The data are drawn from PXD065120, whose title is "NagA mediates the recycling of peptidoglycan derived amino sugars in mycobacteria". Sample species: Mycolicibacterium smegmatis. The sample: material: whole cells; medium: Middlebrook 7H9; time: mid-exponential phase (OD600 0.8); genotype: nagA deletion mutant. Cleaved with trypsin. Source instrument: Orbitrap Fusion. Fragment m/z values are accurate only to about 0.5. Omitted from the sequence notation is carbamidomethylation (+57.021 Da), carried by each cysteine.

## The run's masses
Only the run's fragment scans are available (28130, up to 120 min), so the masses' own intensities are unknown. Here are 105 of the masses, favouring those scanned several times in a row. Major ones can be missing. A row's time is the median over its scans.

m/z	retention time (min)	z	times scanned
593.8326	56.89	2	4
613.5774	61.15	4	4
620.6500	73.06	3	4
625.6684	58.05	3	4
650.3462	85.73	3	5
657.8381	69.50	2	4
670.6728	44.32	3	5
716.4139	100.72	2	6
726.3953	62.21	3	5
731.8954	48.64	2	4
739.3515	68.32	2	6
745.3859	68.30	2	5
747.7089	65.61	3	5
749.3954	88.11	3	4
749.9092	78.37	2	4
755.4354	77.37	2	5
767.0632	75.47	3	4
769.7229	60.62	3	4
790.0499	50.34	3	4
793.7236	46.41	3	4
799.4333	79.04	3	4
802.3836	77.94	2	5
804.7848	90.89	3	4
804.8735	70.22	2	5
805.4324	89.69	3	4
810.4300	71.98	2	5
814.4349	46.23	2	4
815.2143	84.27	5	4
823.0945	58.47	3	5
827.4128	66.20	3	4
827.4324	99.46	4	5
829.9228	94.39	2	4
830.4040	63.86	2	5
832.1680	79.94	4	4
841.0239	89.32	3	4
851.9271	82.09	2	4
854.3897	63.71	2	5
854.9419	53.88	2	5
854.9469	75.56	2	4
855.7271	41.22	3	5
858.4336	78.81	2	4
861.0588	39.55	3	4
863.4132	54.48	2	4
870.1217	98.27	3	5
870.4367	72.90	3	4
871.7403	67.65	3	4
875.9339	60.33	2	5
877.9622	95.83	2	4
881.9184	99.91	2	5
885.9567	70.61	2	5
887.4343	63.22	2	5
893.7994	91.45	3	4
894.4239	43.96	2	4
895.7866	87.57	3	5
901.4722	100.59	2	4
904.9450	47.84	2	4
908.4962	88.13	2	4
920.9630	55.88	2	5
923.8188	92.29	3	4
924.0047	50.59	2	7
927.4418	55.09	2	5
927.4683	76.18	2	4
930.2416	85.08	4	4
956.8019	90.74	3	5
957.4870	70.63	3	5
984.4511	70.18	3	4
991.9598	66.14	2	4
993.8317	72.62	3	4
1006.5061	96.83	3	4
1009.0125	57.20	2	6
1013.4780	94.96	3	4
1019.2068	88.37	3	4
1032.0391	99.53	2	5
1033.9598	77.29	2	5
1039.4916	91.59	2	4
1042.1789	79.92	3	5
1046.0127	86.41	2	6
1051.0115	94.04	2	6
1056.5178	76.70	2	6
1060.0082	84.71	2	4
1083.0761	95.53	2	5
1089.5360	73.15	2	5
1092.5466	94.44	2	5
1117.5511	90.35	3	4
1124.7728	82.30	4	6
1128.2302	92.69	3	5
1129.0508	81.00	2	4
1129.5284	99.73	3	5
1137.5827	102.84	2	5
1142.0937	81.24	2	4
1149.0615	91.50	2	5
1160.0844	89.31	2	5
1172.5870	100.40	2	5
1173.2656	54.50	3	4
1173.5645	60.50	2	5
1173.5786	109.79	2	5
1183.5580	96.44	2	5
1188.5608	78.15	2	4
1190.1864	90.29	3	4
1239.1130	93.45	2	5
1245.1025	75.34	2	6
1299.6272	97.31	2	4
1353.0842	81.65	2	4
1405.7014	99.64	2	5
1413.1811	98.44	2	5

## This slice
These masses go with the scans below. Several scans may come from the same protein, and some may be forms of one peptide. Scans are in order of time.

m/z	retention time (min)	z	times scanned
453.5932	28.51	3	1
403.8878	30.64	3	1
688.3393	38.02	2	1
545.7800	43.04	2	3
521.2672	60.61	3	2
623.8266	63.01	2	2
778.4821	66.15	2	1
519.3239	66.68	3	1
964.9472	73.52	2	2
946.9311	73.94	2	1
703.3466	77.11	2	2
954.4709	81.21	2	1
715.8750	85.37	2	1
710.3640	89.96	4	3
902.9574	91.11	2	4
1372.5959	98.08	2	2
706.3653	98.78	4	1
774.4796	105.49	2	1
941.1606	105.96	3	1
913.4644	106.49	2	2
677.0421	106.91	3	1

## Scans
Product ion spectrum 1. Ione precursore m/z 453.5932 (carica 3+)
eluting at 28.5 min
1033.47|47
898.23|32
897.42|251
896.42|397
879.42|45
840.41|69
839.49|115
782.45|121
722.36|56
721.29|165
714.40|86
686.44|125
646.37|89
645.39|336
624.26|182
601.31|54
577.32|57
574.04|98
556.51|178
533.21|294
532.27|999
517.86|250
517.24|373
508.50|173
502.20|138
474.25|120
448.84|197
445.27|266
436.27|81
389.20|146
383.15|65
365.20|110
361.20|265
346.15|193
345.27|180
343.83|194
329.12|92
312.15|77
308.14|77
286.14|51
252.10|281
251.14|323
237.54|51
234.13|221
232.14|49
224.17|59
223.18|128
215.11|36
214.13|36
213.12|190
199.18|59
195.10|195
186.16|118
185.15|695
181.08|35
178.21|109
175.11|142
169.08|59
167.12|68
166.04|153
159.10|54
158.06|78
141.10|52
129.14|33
Interpretation: LVLHGGHISVNGR
ID confidence: almost certain
Protein: Argininosuccinate synthase (argG, A0QYS6)
Fragment assignments: 532.27 = y5 | 185.15 = a2 | 896.42 = y9 | 517.24 = y10^2+ | 645.39 = y6 | 533.21 = y5 isotope | 445.27 = y4 | 897.42 = y9 isotope | 448.84 = y9^2+ or b9-H2O^2+ | 195.10 = b2-H2O | 346.15 = y3 | 213.12 = b2 | 345.27 = y10^3+ | 175.11 = y1 | 502.20 = b5-H2O | 223.18 = y4^2+ or b4-H2O^2+ | 782.45 = y7 | 839.49 = y8 | 574.04 = y11^2+ | 329.12 = y3-NH3 | 646.37 = y6 isotope | 714.40 = b7 | 158.06 = y1-NH3 | 308.14 = b3-H2O | 840.41 = y8 isotope | 577.32 = b6 | 232.14 = y2 | 1033.47 = y10 | 879.42 = y9-NH3

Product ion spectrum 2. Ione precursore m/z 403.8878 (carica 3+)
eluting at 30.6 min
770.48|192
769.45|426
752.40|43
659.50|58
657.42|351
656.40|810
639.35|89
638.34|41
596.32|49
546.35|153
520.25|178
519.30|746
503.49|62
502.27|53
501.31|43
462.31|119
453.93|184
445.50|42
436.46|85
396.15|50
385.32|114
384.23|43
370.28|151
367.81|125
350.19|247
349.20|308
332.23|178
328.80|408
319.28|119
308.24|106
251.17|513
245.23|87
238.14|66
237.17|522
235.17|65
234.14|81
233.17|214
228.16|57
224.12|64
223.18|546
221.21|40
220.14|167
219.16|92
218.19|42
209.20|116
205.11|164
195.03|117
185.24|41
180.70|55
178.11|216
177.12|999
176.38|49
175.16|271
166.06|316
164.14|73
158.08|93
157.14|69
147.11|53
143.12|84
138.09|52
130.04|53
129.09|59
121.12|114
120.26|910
Interpretation: GFVHLHGLSSR
ID confidence: almost certain
Protein: Argininosuccinate synthase (argG, A0QYS6)
Fragment assignments: 177.12 = a2 | 120.26 = immonium F | 656.40 = y6 | 519.30 = y5 | 769.45 = y7 | 328.80 = y6^2+ | 657.42 = y6 isotope | 349.20 = y3 | 175.16 = y1 | 770.48 = y7 isotope | 453.93 = y8^2+ | 520.25 = y5 isotope | 205.11 = b2 | 462.31 = y4 | 385.32 = y7^2+ | 158.08 = y1-NH3 | 639.35 = y6-NH3 | 157.14 = y1-H2O | 503.49 = y9^2+ | 502.27 = y5-NH3 | 752.40 = y7-NH3 | 501.31 = y5-H2O | 638.34 = y6-H2O

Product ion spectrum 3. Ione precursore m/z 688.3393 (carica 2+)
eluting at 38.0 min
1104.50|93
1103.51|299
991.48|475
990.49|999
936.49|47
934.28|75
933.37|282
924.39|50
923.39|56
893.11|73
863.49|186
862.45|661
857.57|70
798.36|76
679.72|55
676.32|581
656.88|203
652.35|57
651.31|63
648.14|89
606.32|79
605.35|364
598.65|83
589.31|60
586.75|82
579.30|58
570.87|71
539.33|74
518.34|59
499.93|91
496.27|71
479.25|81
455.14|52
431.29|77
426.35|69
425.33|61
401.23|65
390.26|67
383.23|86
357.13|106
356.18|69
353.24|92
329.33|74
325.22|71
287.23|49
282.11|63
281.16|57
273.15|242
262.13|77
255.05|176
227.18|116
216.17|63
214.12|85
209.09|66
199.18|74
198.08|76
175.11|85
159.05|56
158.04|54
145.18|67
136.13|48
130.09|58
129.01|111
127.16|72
Interpretation: GSQLGAWASQQSR
ID confidence: almost certain
Protein: Pyridoxine/pyridoxamine 5'-phosphate oxidase (pdxH, A0R420)
Fragment assignments: 990.49 = y9 | 862.45 = y7 | 676.32 = y6 | 991.48 = y9 isotope | 605.35 = y5 | 1103.51 = y10 | 933.37 = y8 | 273.15 = b3 | 863.49 = y7 isotope | 255.05 = b3-H2O | 1104.50 = y10 isotope | 175.11 = y1 | 606.32 = y5 isotope | 262.13 = y2 | 934.28 = y8 isotope | 127.16 = b2-H2O | 496.27 = b6-H2O | 426.35 = b5-NH3 | 145.18 = b2 | 390.26 = y3 | 425.33 = b5-H2O | 518.34 = y4 | 159.05 = immonium W | 158.04 = y1-NH3

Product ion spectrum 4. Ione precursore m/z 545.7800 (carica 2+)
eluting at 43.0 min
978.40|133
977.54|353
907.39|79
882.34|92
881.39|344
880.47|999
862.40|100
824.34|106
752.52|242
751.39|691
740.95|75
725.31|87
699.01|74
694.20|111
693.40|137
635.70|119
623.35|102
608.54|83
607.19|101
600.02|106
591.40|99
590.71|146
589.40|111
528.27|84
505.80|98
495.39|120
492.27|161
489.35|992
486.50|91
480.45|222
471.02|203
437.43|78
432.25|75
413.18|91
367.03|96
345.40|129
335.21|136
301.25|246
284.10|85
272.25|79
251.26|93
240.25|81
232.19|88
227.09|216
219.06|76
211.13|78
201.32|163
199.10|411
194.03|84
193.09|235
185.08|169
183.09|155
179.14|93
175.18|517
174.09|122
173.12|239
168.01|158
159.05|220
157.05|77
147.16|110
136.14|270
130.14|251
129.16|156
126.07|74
Interpretation: LPEGSDFAVR
ID confidence: almost certain
Protein: Thioesterase (MSMEI_3819, I7G3W4)
Fragment assignments: 880.47 = y8 | 489.35 = y9^2+ | 751.39 = y7 | 175.18 = y1 | 977.54 = y9 | 881.39 = y8 isotope | 752.52 = y7 isotope | 193.09 = b2-H2O | 492.27 = y4 | 978.40 = y9 isotope | 345.40 = y3 | 589.40 = y5-H2O | 862.40 = y8-H2O | 211.13 = b2 | 157.05 = y1-H2O

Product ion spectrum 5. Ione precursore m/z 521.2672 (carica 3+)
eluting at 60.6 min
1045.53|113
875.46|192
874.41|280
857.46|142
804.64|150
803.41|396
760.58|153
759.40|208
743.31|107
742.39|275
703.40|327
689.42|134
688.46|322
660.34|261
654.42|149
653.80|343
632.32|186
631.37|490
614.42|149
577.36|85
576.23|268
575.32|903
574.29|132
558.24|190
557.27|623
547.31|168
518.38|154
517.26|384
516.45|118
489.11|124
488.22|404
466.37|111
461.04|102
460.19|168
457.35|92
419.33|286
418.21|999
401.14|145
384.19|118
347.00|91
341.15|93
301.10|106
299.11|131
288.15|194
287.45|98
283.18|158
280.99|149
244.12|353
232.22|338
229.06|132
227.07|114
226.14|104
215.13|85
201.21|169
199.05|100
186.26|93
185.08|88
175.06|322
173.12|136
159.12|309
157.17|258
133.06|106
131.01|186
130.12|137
Interpretation: RSPFSIDQNVWGR
ID confidence: almost certain
Protein: Argininosuccinate synthase (argG, A0QYS6)
Fragment assignments: 418.21 = y3 | 575.32 = b5 | 557.27 = b5-H2O | 631.37 = y5 | 488.22 = b4 | 803.41 = b7 | 517.26 = y4 | 244.12 = b2 | 232.22 = y2 | 703.40 = y12^2+ | 688.46 = b6 | 175.06 = y1 | 159.12 = immonium W | 419.33 = y3 isotope | 874.41 = y7 | 742.39 = y6-NH3 | 576.23 = b5 isotope | 759.40 = y6 | 288.15 = b5^2+ | 875.46 = y7 isotope | 632.32 = y5 isotope | 547.31 = a5 | 518.38 = y4 isotope | 401.14 = y3-NH3 | 689.42 = b6 isotope | 489.11 = b4 isotope | 227.07 = b2-NH3 | 1045.53 = b9 | 466.37 = b8^2+ | 743.31 = y6-NH3 isotope | 226.14 = b2-H2O | 341.15 = b3 | 457.35 = b8-H2O^2+ | 215.13 = y2-NH3

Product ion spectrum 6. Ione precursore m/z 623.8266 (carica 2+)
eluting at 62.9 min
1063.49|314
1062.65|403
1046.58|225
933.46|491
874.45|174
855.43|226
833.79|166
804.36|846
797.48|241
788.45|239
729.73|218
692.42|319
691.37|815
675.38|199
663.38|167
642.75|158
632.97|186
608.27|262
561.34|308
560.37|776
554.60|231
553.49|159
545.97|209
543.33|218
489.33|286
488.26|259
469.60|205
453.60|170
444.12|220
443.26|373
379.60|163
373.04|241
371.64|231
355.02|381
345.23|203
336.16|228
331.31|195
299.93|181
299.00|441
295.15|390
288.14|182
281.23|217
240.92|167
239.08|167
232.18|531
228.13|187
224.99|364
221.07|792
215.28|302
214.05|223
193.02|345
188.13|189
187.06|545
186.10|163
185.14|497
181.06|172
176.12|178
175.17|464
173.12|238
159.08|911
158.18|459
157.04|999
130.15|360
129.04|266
Interpretation: AIEELMAGSGLR
ID confidence: almost certain
Protein: Thioesterase (MSMEI_3819, I7G3W4)
Fragment assignments: 157.04 = a2 or y1-H2O | 804.36 = y8 | 691.37 = y7 | 560.37 = y6 | 185.14 = b2 | 933.46 = y9 | 175.17 = y1 | 1062.65 = y10 | 443.26 = b4 | 692.42 = y7 isotope | 1063.49 = y10 isotope | 561.34 = y6 isotope | 489.33 = y5 | 797.48 = b8-H2O | 543.33 = y6-NH3 | 345.23 = y3 | 288.14 = y2 | 874.45 = a9

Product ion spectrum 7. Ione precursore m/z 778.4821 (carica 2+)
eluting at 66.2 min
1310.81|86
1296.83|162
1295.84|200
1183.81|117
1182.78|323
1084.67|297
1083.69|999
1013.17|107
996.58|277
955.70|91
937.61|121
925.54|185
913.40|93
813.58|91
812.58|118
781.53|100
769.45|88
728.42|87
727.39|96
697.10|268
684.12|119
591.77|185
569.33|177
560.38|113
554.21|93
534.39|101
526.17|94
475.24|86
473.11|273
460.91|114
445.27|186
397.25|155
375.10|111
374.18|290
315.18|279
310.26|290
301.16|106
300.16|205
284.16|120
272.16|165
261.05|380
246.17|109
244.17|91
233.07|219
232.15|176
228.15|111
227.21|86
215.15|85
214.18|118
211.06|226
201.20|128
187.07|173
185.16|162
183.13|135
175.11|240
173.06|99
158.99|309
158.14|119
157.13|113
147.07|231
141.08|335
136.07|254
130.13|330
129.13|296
Interpretation: YPLVSAISRPLIVK
ID confidence: almost certain
Protein: Argininosuccinate synthase (argG, A0QYS6)
Fragment assignments: 1083.69 = y10 | 261.05 = b2 | 130.13 = y1-NH3 | 1182.78 = y11 | 129.13 = y1-H2O | 374.18 = b3 | 996.58 = y9 | 473.11 = b4 | 697.10 = y13^2+ | 147.07 = y1 | 233.07 = a2 | 1295.84 = y12 | 445.27 = a4 | 925.54 = y8 | 569.33 = y5 | 1296.83 = y12 isotope | 812.58 = y7 | 1183.81 = y11 isotope | 560.38 = b5 | 228.15 = y2-H2O | 246.17 = y2 | 769.45 = precursor-H2O^2+ | 1310.81 = b12

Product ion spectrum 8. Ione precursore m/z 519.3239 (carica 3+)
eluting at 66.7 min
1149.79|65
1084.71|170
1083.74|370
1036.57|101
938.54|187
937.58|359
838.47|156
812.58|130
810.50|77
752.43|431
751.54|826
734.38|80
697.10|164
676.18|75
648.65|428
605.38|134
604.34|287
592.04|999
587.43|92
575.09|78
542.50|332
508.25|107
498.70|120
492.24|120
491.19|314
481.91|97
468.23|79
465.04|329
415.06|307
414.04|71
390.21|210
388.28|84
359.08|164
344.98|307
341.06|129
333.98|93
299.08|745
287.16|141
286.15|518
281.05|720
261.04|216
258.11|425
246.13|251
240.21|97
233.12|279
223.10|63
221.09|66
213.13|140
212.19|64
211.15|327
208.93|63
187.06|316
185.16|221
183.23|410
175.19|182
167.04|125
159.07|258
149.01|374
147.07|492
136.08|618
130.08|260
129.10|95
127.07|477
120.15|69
Same neutral mass as scan 7, at another charge. The peaks in common include that scan's b2, y1, y2, y7 and y10.
Interpretation: YPLVSAISRPLIVK
ID confidence: almost certain
Protein: Argininosuccinate synthase (argG, A0QYS6)
Fragment assignments: 592.04 = y11^2+ | 136.08 = immonium Y | 147.07 = y1 | 648.65 = y12^2+ | 1083.74 = y10 | 542.50 = y10^2+ | 465.04 = y13^3+ | 233.12 = a2 | 130.08 = y1-NH3 | 246.13 = y2 | 261.04 = b2 | 359.08 = y3 | 812.58 = y7 | 498.70 = y9^2+ | 129.10 = y1-H2O

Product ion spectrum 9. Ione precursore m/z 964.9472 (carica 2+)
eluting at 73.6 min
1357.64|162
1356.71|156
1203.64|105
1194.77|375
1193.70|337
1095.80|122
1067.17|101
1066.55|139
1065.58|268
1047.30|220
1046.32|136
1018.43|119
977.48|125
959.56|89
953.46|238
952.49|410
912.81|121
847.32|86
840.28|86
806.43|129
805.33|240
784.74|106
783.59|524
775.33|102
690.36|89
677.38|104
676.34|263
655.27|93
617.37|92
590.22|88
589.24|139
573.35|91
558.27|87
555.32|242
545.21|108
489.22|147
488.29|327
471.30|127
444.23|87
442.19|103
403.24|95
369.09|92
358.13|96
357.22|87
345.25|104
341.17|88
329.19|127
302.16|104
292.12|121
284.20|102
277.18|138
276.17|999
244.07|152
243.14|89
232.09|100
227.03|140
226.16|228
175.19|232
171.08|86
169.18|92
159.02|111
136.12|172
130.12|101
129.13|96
Interpretation: LGTDGEYQLFESTPDTR
ID confidence: almost certain
Protein: Thioesterase (MSMEI_3819, I7G3W4)
Fragment assignments: 276.17 = y2 | 952.49 = y8 | 1193.70 = y10 | 488.29 = y4 | 1065.58 = y9 | 676.34 = y6 | 555.32 = b6-H2O | 805.33 = y7 | 953.46 = y8 isotope | 175.19 = y1 | 136.12 = immonium Y | 1357.64 = y11 isotope | 1356.71 = y11 | 489.22 = y4 isotope | 1066.55 = y9 isotope | 589.24 = y5 | 806.43 = y7 isotope | 471.30 = y4-NH3 | 977.48 = b9 | 545.21 = a6 | 677.38 = y6 isotope | 573.35 = b6 | 959.56 = b9-H2O | 444.23 = b5 | 171.08 = b2 | 847.32 = b8-NH3

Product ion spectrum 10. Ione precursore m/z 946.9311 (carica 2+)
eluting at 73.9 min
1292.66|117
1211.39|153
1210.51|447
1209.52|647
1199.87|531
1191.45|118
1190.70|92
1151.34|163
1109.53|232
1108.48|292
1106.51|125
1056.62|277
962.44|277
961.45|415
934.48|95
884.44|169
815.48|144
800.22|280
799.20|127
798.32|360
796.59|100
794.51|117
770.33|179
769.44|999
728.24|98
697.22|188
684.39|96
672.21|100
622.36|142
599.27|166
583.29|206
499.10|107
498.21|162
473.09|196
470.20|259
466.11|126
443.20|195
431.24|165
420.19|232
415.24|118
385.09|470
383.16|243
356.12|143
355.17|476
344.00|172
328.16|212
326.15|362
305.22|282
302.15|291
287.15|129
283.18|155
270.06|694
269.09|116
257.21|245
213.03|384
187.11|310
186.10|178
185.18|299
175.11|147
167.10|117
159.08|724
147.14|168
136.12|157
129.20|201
Interpretation: SVDPDGITFYTNYDSAK
ID confidence: almost certain
Protein: Pyridoxine/pyridoxamine 5'-phosphate oxidase (pdxH, A0R420)
Fragment assignments: 159.08 = a2 | 1209.52 = y10 | 1210.51 = y10 isotope | 961.45 = y8 | 798.32 = y7 | 187.11 = b2 | 1108.48 = y9 | 302.15 = b3 | 305.22 = y3 | 962.44 = y8 isotope | 1109.53 = y9 isotope | 420.19 = y4 | 583.29 = y5 | 697.22 = y6 | 147.14 = y1 | 136.12 = immonium Y | 287.15 = y3-H2O | 799.20 = y7 isotope | 1292.66 = b12-H2O | 796.59 = y14^2+ | 684.39 = b7

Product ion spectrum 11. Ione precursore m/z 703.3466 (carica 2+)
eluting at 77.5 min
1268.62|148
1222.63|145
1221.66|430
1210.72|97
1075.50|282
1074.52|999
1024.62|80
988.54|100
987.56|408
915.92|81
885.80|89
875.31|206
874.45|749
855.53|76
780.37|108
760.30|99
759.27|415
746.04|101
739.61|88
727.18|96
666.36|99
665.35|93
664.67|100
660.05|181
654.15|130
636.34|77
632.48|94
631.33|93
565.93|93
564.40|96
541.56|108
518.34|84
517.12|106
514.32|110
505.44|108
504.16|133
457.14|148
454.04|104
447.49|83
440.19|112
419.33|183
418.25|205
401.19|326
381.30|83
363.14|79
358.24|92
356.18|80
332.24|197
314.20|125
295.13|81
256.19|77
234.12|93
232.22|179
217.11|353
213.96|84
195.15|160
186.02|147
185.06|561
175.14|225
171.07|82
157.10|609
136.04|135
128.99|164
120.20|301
Compared with scan 5, this peptide measures about 156.10 Da lighter. Recurring here: scan 5's y1, y2, y3, y5, y6 and y7. Shifted by that mass: that scan's b3 to 185.06 (b2 here), b4 to 332.24 (b3 here).
Interpretation: SPFSIDQNVWGR
ID confidence: almost certain
Protein: Argininosuccinate synthase (argG, A0QYS6)
Fragment assignments: 1074.52 = y9 | 874.45 = y7 | 157.10 = a2 | 185.06 = b2 | 1221.66 = y10 | 759.27 = y6 | 987.56 = y8 | 401.19 = b4-H2O | 120.20 = immonium F | 1075.50 = y9 isotope | 175.14 = y1 | 875.31 = y7 isotope | 418.25 = y3 | 332.24 = b3 | 660.05 = y11^2+ | 232.22 = y2 | 1222.63 = y10 isotope | 314.20 = b3-H2O | 514.32 = b5-H2O | 760.30 = y6 isotope | 631.33 = y5

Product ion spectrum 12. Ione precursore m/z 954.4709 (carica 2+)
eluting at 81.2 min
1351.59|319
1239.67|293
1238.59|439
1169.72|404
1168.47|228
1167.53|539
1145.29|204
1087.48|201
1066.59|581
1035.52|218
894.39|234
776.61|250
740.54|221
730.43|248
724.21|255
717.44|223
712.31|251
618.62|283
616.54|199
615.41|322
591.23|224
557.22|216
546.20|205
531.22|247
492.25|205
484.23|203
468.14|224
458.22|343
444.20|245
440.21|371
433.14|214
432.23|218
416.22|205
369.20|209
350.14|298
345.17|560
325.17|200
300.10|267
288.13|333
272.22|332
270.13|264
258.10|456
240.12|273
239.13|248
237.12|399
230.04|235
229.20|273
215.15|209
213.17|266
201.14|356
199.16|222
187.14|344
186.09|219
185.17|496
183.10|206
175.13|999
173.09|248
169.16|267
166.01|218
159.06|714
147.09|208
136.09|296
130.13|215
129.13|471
Interpretation: VSAWLLATGDTSDVTTDR
ID confidence: almost certain
Protein: Thioesterase (MSMEI_3819, I7G3W4)
Fragment assignments: 175.13 = y1 | 159.06 = immonium W | 1066.59 = y10 | 1167.53 = y11 | 258.10 = b3 | 1238.59 = y12 | 187.14 = b2 | 1351.59 = y13 | 1239.67 = y12 isotope | 240.12 = b3-H2O | 169.16 = b2-H2O | 444.20 = b4 | 894.39 = y8 | 1168.47 = y11 isotope | 591.23 = y5 | 557.22 = b5 | 492.25 = y4 | 416.22 = a4

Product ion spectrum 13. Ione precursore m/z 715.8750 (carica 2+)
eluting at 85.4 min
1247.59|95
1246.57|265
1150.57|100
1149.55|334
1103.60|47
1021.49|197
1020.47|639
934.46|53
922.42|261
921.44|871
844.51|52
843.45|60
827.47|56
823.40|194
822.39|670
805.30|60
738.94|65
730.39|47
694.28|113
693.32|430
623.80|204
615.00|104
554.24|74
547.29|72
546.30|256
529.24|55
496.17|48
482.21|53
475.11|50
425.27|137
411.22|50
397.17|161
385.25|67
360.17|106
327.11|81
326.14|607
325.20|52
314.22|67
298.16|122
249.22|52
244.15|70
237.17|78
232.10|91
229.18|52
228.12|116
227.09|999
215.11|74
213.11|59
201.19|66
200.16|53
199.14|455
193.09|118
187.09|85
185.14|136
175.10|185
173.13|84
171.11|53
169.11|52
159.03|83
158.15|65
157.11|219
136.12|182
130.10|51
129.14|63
Interpretation: IAPEVVEFWQGR
ID confidence: almost certain
Protein: Pyridoxine/pyridoxamine 5'-phosphate oxidase (pdxH, A0R420)
Fragment assignments: 921.44 = y7 | 822.39 = y6 | 1020.47 = y8 | 693.32 = y5 | 1149.55 = y9 | 1246.57 = y10 | 922.42 = y7 isotope | 546.30 = y4 | 157.11 = a2 or y1-H2O | 623.80 = y10^2+ | 1021.49 = y8 isotope | 823.40 = y6 isotope | 175.10 = y1 | 185.14 = b2 | 694.28 = y5 isotope | 360.17 = y3 | 615.00 = y10-H2O^2+ | 1150.57 = y9 isotope | 1247.59 = y10 isotope | 232.10 = y2 | 159.03 = immonium W | 215.11 = y2-NH3 | 547.29 = y4 isotope | 805.30 = y6-NH3 | 529.24 = y4-NH3 | 482.21 = a5 | 411.22 = b4

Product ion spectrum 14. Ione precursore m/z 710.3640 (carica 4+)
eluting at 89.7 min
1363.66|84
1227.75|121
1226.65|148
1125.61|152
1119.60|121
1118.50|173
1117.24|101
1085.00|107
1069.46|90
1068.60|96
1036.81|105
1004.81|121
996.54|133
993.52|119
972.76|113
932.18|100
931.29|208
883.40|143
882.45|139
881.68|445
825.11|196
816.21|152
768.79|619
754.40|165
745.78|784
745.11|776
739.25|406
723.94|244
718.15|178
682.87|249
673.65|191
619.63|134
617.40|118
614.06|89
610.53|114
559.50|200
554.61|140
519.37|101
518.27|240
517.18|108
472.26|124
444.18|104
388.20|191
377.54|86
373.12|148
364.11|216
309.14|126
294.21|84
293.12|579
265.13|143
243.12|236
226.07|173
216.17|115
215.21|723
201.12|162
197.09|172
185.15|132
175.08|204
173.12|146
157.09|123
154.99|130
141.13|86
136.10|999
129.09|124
Interpretation: EIYEAPGAM(ox)VLITAHTELEHVTLER
ID confidence: almost certain
Protein: Argininosuccinate synthase (argG, A0QYS6)
Fragment assignments: 136.10 = immonium Y | 745.11 = y20^3+ | 215.21 = a2 | 768.79 = y13^2+ or y21^3+ | 881.68 = y15^2+ | 739.25 = y20-H2O^3+ | 518.27 = y4 | 243.12 = b2 | 931.29 = y16^2+ | 175.08 = y1 | 825.11 = y14^2+ | 388.20 = b3-H2O | 718.15 = y12^2+ | 754.40 = y6 | 1125.61 = y9 | 1226.65 = y10 | 883.40 = y7 | 996.54 = y8 | 309.14 = y5^2+ | 157.09 = y1-H2O | 1004.81 = y17^2+ | 1227.75 = y10 isotope | 617.40 = y5 | 517.18 = b4-H2O | 1117.24 = y20^2+ | 519.37 = y4 isotope | 1068.60 = y19^2+ | 614.06 = y10^2+ | 1363.66 = y11

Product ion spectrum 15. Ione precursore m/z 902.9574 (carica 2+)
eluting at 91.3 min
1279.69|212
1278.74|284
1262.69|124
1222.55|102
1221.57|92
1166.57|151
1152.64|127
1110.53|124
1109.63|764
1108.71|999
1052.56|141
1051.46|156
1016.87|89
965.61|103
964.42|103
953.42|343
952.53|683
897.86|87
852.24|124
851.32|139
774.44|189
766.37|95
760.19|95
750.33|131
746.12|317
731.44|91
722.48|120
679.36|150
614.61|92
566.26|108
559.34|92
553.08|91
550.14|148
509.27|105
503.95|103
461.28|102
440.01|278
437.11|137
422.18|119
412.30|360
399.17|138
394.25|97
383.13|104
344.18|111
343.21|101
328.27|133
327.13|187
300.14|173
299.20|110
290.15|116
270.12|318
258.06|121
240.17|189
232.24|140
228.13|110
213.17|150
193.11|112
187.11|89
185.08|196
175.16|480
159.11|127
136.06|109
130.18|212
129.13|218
Interpretation: GSIGPDGIGVTTAEIFDR
ID confidence: almost certain
Protein: Thioesterase (MSMEI_3819, I7G3W4)
Fragment assignments: 1108.71 = y10 | 1109.63 = y10 isotope | 952.53 = y8 | 175.16 = y1 | 412.30 = b5 | 953.42 = y8 isotope | 746.12 = y14^2+ | 1278.74 = y12 | 1279.69 = y12 isotope | 240.17 = b3-H2O | 774.44 = y15^2+ | 1051.46 = y9 | 679.36 = y5 or b8-H2O | 851.32 = y7 | 437.11 = y3 | 750.33 = y6 | 258.06 = b3 | 290.15 = y2 | 566.26 = b7-H2O | 509.27 = b6-H2O | 394.25 = b5-H2O | 1221.57 = y11

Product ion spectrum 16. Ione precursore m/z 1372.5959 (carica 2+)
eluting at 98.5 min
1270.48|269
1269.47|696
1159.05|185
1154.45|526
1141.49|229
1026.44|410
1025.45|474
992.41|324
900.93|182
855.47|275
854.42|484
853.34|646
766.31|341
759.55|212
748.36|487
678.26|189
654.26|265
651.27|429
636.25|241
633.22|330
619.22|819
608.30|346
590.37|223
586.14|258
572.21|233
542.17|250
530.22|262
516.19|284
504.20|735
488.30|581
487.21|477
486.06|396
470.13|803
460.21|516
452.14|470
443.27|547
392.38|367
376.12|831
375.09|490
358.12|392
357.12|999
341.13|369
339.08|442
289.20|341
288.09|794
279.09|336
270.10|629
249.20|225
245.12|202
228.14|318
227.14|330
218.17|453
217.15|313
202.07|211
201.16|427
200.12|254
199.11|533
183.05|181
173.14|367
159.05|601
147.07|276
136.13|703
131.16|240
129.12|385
Interpretation: SAESLYDFNLATYDEGDSFDQSAAK
ID confidence: almost certain
Protein: Argininosuccinate synthase (argG, A0QYS6)
Fragment assignments: 357.12 = b4-H2O | 376.12 = y4 | 619.22 = y6 | 288.09 = b3 | 504.20 = y5 | 136.13 = immonium Y | 1269.47 = y12 | 853.34 = y8 | 270.10 = b3-H2O | 159.05 = b2 | 488.30 = b5 | 1154.45 = y11 | 460.21 = a5 | 375.09 = b4 | 748.36 = b7-H2O or y7-H2O | 1025.45 = y10 | 218.17 = y2 | 651.27 = b6 | 129.12 = y1-H2O | 766.31 = y7 or b7 | 633.22 = b6-H2O | 147.07 = y1 | 1270.48 = y12 isotope | 131.16 = a2

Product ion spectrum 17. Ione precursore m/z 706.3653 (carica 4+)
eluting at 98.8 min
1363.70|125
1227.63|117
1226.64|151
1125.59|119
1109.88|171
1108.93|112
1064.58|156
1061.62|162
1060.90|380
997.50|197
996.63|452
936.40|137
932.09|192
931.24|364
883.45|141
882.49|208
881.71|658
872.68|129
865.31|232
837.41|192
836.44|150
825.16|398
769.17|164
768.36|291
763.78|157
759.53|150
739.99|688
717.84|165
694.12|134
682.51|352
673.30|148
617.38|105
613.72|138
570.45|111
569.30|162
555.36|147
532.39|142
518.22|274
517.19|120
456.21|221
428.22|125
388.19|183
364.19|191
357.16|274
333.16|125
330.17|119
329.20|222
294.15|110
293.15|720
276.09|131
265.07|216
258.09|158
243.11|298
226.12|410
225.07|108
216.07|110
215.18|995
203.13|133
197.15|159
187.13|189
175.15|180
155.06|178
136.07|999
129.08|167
Compared with scan 14, the neutral mass is about 15.99 Da lighter. Recurring here: scan 14's y5, y9, y10, y11, y12^2+, y14^2+, y15^2+ and y16^2+. Moved by the same mass, divided by the ion's charge: that scan's y19^2+ to 1060.90, y20^2+ to 1108.93, y20^3+ to 739.99.
Interpretation: EIYEAPGAMVLITAHTELEHVTLER
ID confidence: almost certain
Protein: Argininosuccinate synthase (argG, A0QYS6)
Fragment assignments: 136.07 = immonium Y | 215.18 = a2 | 739.99 = y20^3+ | 881.71 = y15^2+ | 996.63 = y8 or y17^2+ | 825.16 = y14^2+ | 1060.90 = y19^2+ | 931.24 = y16^2+ | 682.51 = y11^2+ | 243.11 = b2 | 768.36 = y13^2+ | 518.22 = y4 | 388.19 = b3-H2O | 175.15 = y1 | 717.84 = y12^2+ | 1061.62 = b10 | 1226.64 = y10 | 759.53 = y13-H2O^2+ | 1363.70 = y11 | 517.19 = b4-H2O | 1125.59 = y9 | 1227.63 = y10 isotope | 1108.93 = y20^2+ | 225.07 = b2-H2O | 617.38 = y5

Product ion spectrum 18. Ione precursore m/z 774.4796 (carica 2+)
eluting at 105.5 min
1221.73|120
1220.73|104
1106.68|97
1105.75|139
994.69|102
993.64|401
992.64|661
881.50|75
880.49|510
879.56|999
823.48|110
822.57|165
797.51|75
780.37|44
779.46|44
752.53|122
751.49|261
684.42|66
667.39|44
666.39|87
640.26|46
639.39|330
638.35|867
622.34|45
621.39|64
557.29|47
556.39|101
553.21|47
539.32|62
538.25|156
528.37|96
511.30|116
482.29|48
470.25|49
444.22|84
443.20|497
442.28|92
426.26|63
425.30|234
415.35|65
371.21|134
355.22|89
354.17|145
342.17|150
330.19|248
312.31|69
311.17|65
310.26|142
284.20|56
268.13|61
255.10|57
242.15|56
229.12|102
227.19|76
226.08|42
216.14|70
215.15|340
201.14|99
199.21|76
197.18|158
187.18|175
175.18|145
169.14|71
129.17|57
Interpretation: LTLDILGAIPVAPVR
ID confidence: almost certain
Protein: Thioesterase (MSMEI_3819, I7G3W4)
Fragment assignments: 879.56 = y9 | 638.35 = y6 | 992.64 = y10 | 880.49 = y9 isotope | 443.20 = b4 | 993.64 = y10 isotope | 215.15 = b2 | 639.39 = y6 isotope | 751.49 = y7 | 425.30 = y4-NH3 or b4-H2O | 187.18 = a2 | 822.57 = y8 | 197.18 = b2-H2O | 538.25 = b5-H2O | 354.17 = y3-NH3 | 175.18 = y1 | 310.26 = b3-H2O | 1105.75 = y11 | 371.21 = y3 | 752.53 = y7 isotope | 823.48 = y8 isotope | 1220.73 = y12 | 556.39 = b5 | 528.37 = a5 | 442.28 = y4 | 444.22 = b4 isotope | 797.51 = b8 | 415.35 = a4 | 621.39 = y6-NH3 | 557.29 = b5 isotope | 779.46 = b8-H2O

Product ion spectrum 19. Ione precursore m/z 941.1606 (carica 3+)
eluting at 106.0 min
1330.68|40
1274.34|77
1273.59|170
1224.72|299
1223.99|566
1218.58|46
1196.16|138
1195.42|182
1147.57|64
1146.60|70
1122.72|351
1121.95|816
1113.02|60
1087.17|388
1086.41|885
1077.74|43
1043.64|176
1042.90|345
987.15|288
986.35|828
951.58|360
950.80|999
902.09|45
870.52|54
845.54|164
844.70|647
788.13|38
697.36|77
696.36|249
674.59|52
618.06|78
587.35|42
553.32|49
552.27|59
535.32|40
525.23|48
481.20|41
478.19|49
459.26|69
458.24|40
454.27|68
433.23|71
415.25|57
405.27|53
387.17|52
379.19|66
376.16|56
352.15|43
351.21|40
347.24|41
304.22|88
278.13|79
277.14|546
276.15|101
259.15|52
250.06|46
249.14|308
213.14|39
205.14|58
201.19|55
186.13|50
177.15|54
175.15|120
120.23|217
Interpretation: FEVGFASLAPDLQVLAPVRDYAWTR
ID confidence: almost certain
Protein: Argininosuccinate synthase (argG, A0QYS6)
Fragment assignments: 950.80 = y16^2+ | 1086.41 = y19^2+ | 986.35 = y17^2+ | 1121.95 = y20^2+ | 844.70 = y14^2+ | 1223.99 = y22^2+ | 277.14 = b2 | 1042.90 = y18^2+ | 249.14 = a2 | 696.36 = y5 | 120.23 = immonium F | 1195.42 = y21^2+ | 1273.59 = b23^2+ or y23^2+ | 175.15 = y1 | 276.15 = y2 | 618.06 = y10^2+ | 697.36 = y5 isotope | 433.23 = b4 | 1146.60 = y9-NH3 | 1147.57 = y9-NH3 isotope | 552.27 = a5 | 415.25 = b4-H2O | 376.16 = b3 | 405.27 = a4 | 674.59 = y11^2+ | 902.09 = y15^2+ | 1330.68 = y11-NH3 | 788.13 = y13^2+

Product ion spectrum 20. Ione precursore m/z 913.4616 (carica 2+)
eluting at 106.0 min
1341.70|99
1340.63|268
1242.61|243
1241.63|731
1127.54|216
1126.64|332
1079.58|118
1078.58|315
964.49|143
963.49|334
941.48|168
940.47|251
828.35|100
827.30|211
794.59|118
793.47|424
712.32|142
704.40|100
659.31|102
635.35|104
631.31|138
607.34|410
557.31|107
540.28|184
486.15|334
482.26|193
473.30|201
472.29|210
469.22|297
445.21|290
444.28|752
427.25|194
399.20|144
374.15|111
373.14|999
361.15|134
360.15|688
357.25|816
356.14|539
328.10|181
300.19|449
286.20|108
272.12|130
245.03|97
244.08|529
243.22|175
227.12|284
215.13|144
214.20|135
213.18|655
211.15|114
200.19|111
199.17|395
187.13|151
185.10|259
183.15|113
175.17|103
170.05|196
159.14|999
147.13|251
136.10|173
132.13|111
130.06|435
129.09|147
Interpretation: WGELVYDGLWYSPLK
ID confidence: almost certain
Protein: Argininosuccinate synthase (argG, A0QYS6)
Fragment assignments: 373.14 = b3 | 357.25 = y3 | 444.28 = y4 | 1241.63 = y10 | 244.08 = b2 | 130.06 = y1-NH3 | 793.47 = y6 | 607.34 = y5 | 486.15 = b4 | 963.49 = y8 | 1078.58 = y9 | 469.22 = b4-NH3 | 445.21 = y4 isotope | 227.12 = b2-NH3 | 1340.63 = y11 | 147.13 = y1 | 1242.61 = y10 isotope | 427.25 = y4-NH3 | 482.26 = y8^2+ | 243.22 = y2-NH3 | 136.10 = immonium Y | 129.09 = y1-H2O | 964.49 = y8 isotope | 1079.58 = y9 isotope | 794.59 = y6 isotope | 374.15 = b3 isotope | 557.31 = a5 | 1341.70 = y11 isotope

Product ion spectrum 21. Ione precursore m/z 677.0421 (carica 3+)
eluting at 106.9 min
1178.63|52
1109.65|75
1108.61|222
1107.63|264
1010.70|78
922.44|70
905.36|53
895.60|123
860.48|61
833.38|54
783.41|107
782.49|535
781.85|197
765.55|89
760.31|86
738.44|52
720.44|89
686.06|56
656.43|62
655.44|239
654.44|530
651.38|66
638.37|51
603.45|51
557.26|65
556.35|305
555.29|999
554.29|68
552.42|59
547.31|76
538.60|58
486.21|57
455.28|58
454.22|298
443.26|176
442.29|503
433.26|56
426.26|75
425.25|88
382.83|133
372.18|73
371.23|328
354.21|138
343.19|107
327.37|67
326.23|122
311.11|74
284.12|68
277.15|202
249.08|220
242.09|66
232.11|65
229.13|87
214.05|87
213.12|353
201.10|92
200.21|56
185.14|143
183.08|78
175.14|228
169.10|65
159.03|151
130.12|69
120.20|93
Against scan 19, the neutral mass is about 792.36 Da lighter. Shared peaks include that scan's b2, b4 and y1. Shifted by that mass, divided by the ion's charge: that scan's y16^2+ to 554.29 (y10^2+ here).
Interpretation: FEVGFASLAPDLQVLAPVR
ID confidence: almost certain
Protein: Argininosuccinate synthase (argG, A0QYS6)
Fragment assignments: 555.29 = y5 | 782.49 = y7 | 654.44 = y6 | 442.29 = y4 | 371.23 = y3 | 556.35 = y5 isotope | 1107.63 = y10 | 655.44 = y6 isotope | 175.14 = y1 | 1108.61 = y10 isotope | 249.08 = a2 | 277.15 = b2 | 443.26 = y4 isotope | 354.21 = y3-NH3 | 895.60 = y8 | 326.23 = b6^2+ | 783.41 = y7 isotope | 765.55 = y7-NH3 | 720.44 = b7-H2O | 425.25 = y4-NH3 | 1010.70 = y9 | 372.18 = y3 isotope | 922.44 = b9 | 554.29 = y10^2+ | 651.38 = b6 | 433.26 = b4 | 833.38 = b8-H2O | 1178.63 = y11 | 738.44 = b7

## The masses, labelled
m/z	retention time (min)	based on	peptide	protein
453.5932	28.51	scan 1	LVLHGGHISVNGR	argG
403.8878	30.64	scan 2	GFVHLHGLSSR	argG
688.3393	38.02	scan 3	GSQLGAWASQQSR	pdxH
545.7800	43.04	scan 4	LPEGSDFAVR	Thioesterase (I7G3W4)
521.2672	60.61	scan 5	RSPFSIDQNVWGR	argG
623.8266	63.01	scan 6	AIEELMAGSGLR	Thioesterase (I7G3W4)
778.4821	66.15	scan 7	YPLVSAISRPLIVK	argG
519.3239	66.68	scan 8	YPLVSAISRPLIVK	argG
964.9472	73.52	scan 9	LGTDGEYQLFESTPDTR	Thioesterase (I7G3W4)
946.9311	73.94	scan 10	SVDPDGITFYTNYDSAK	pdxH
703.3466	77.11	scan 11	SPFSIDQNVWGR	argG
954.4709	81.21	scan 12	VSAWLLATGDTSDVTTDR	Thioesterase (I7G3W4)
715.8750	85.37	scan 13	IAPEVVEFWQGR	pdxH
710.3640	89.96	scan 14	EIYEAPGAM(ox)VLITAHTELEHVTLER	argG
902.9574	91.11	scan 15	GSIGPDGIGVTTAEIFDR	Thioesterase (I7G3W4)
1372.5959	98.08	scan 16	SAESLYDFNLATYDEGDSFDQSAAK	argG
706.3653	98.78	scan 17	EIYEAPGAMVLITAHTELEHVTLER	argG
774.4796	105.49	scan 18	LTLDILGAIPVAPVR	Thioesterase (I7G3W4)
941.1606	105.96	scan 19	FEVGFASLAPDLQVLAPVRDYAWTR	argG
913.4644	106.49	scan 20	WGELVYDGLWYSPLK	argG
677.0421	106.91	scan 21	FEVGFASLAPDLQVLAPVR	argG

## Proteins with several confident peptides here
- Scans 1, 2, 5, 7, 8, 11, 14, 16, 17, 19, 20 and 21: 10 peptides of Argininosuccinate synthase (argG, A0QYS6). These scans cover residues 87-100, 128-152, 171-183, 270-294, 307-321, 341-353 and 355-390 of its 399 residues.
- Scans 3, 10 and 13: 3 peptides of Pyridoxine/pyridoxamine 5'-phosphate oxidase (pdxH, A0R420). These scans cover residues 88-104, 151-163 and 199-210 of its 230 residues.
- Scans 4, 6, 9, 12, 15 and 18: 6 peptides of Thioesterase (MSMEI_3819, I7G3W4). These scans cover residues 9-25, 45-56, 60-74, 108-125, 219-228 and 231-248 of its 265 residues.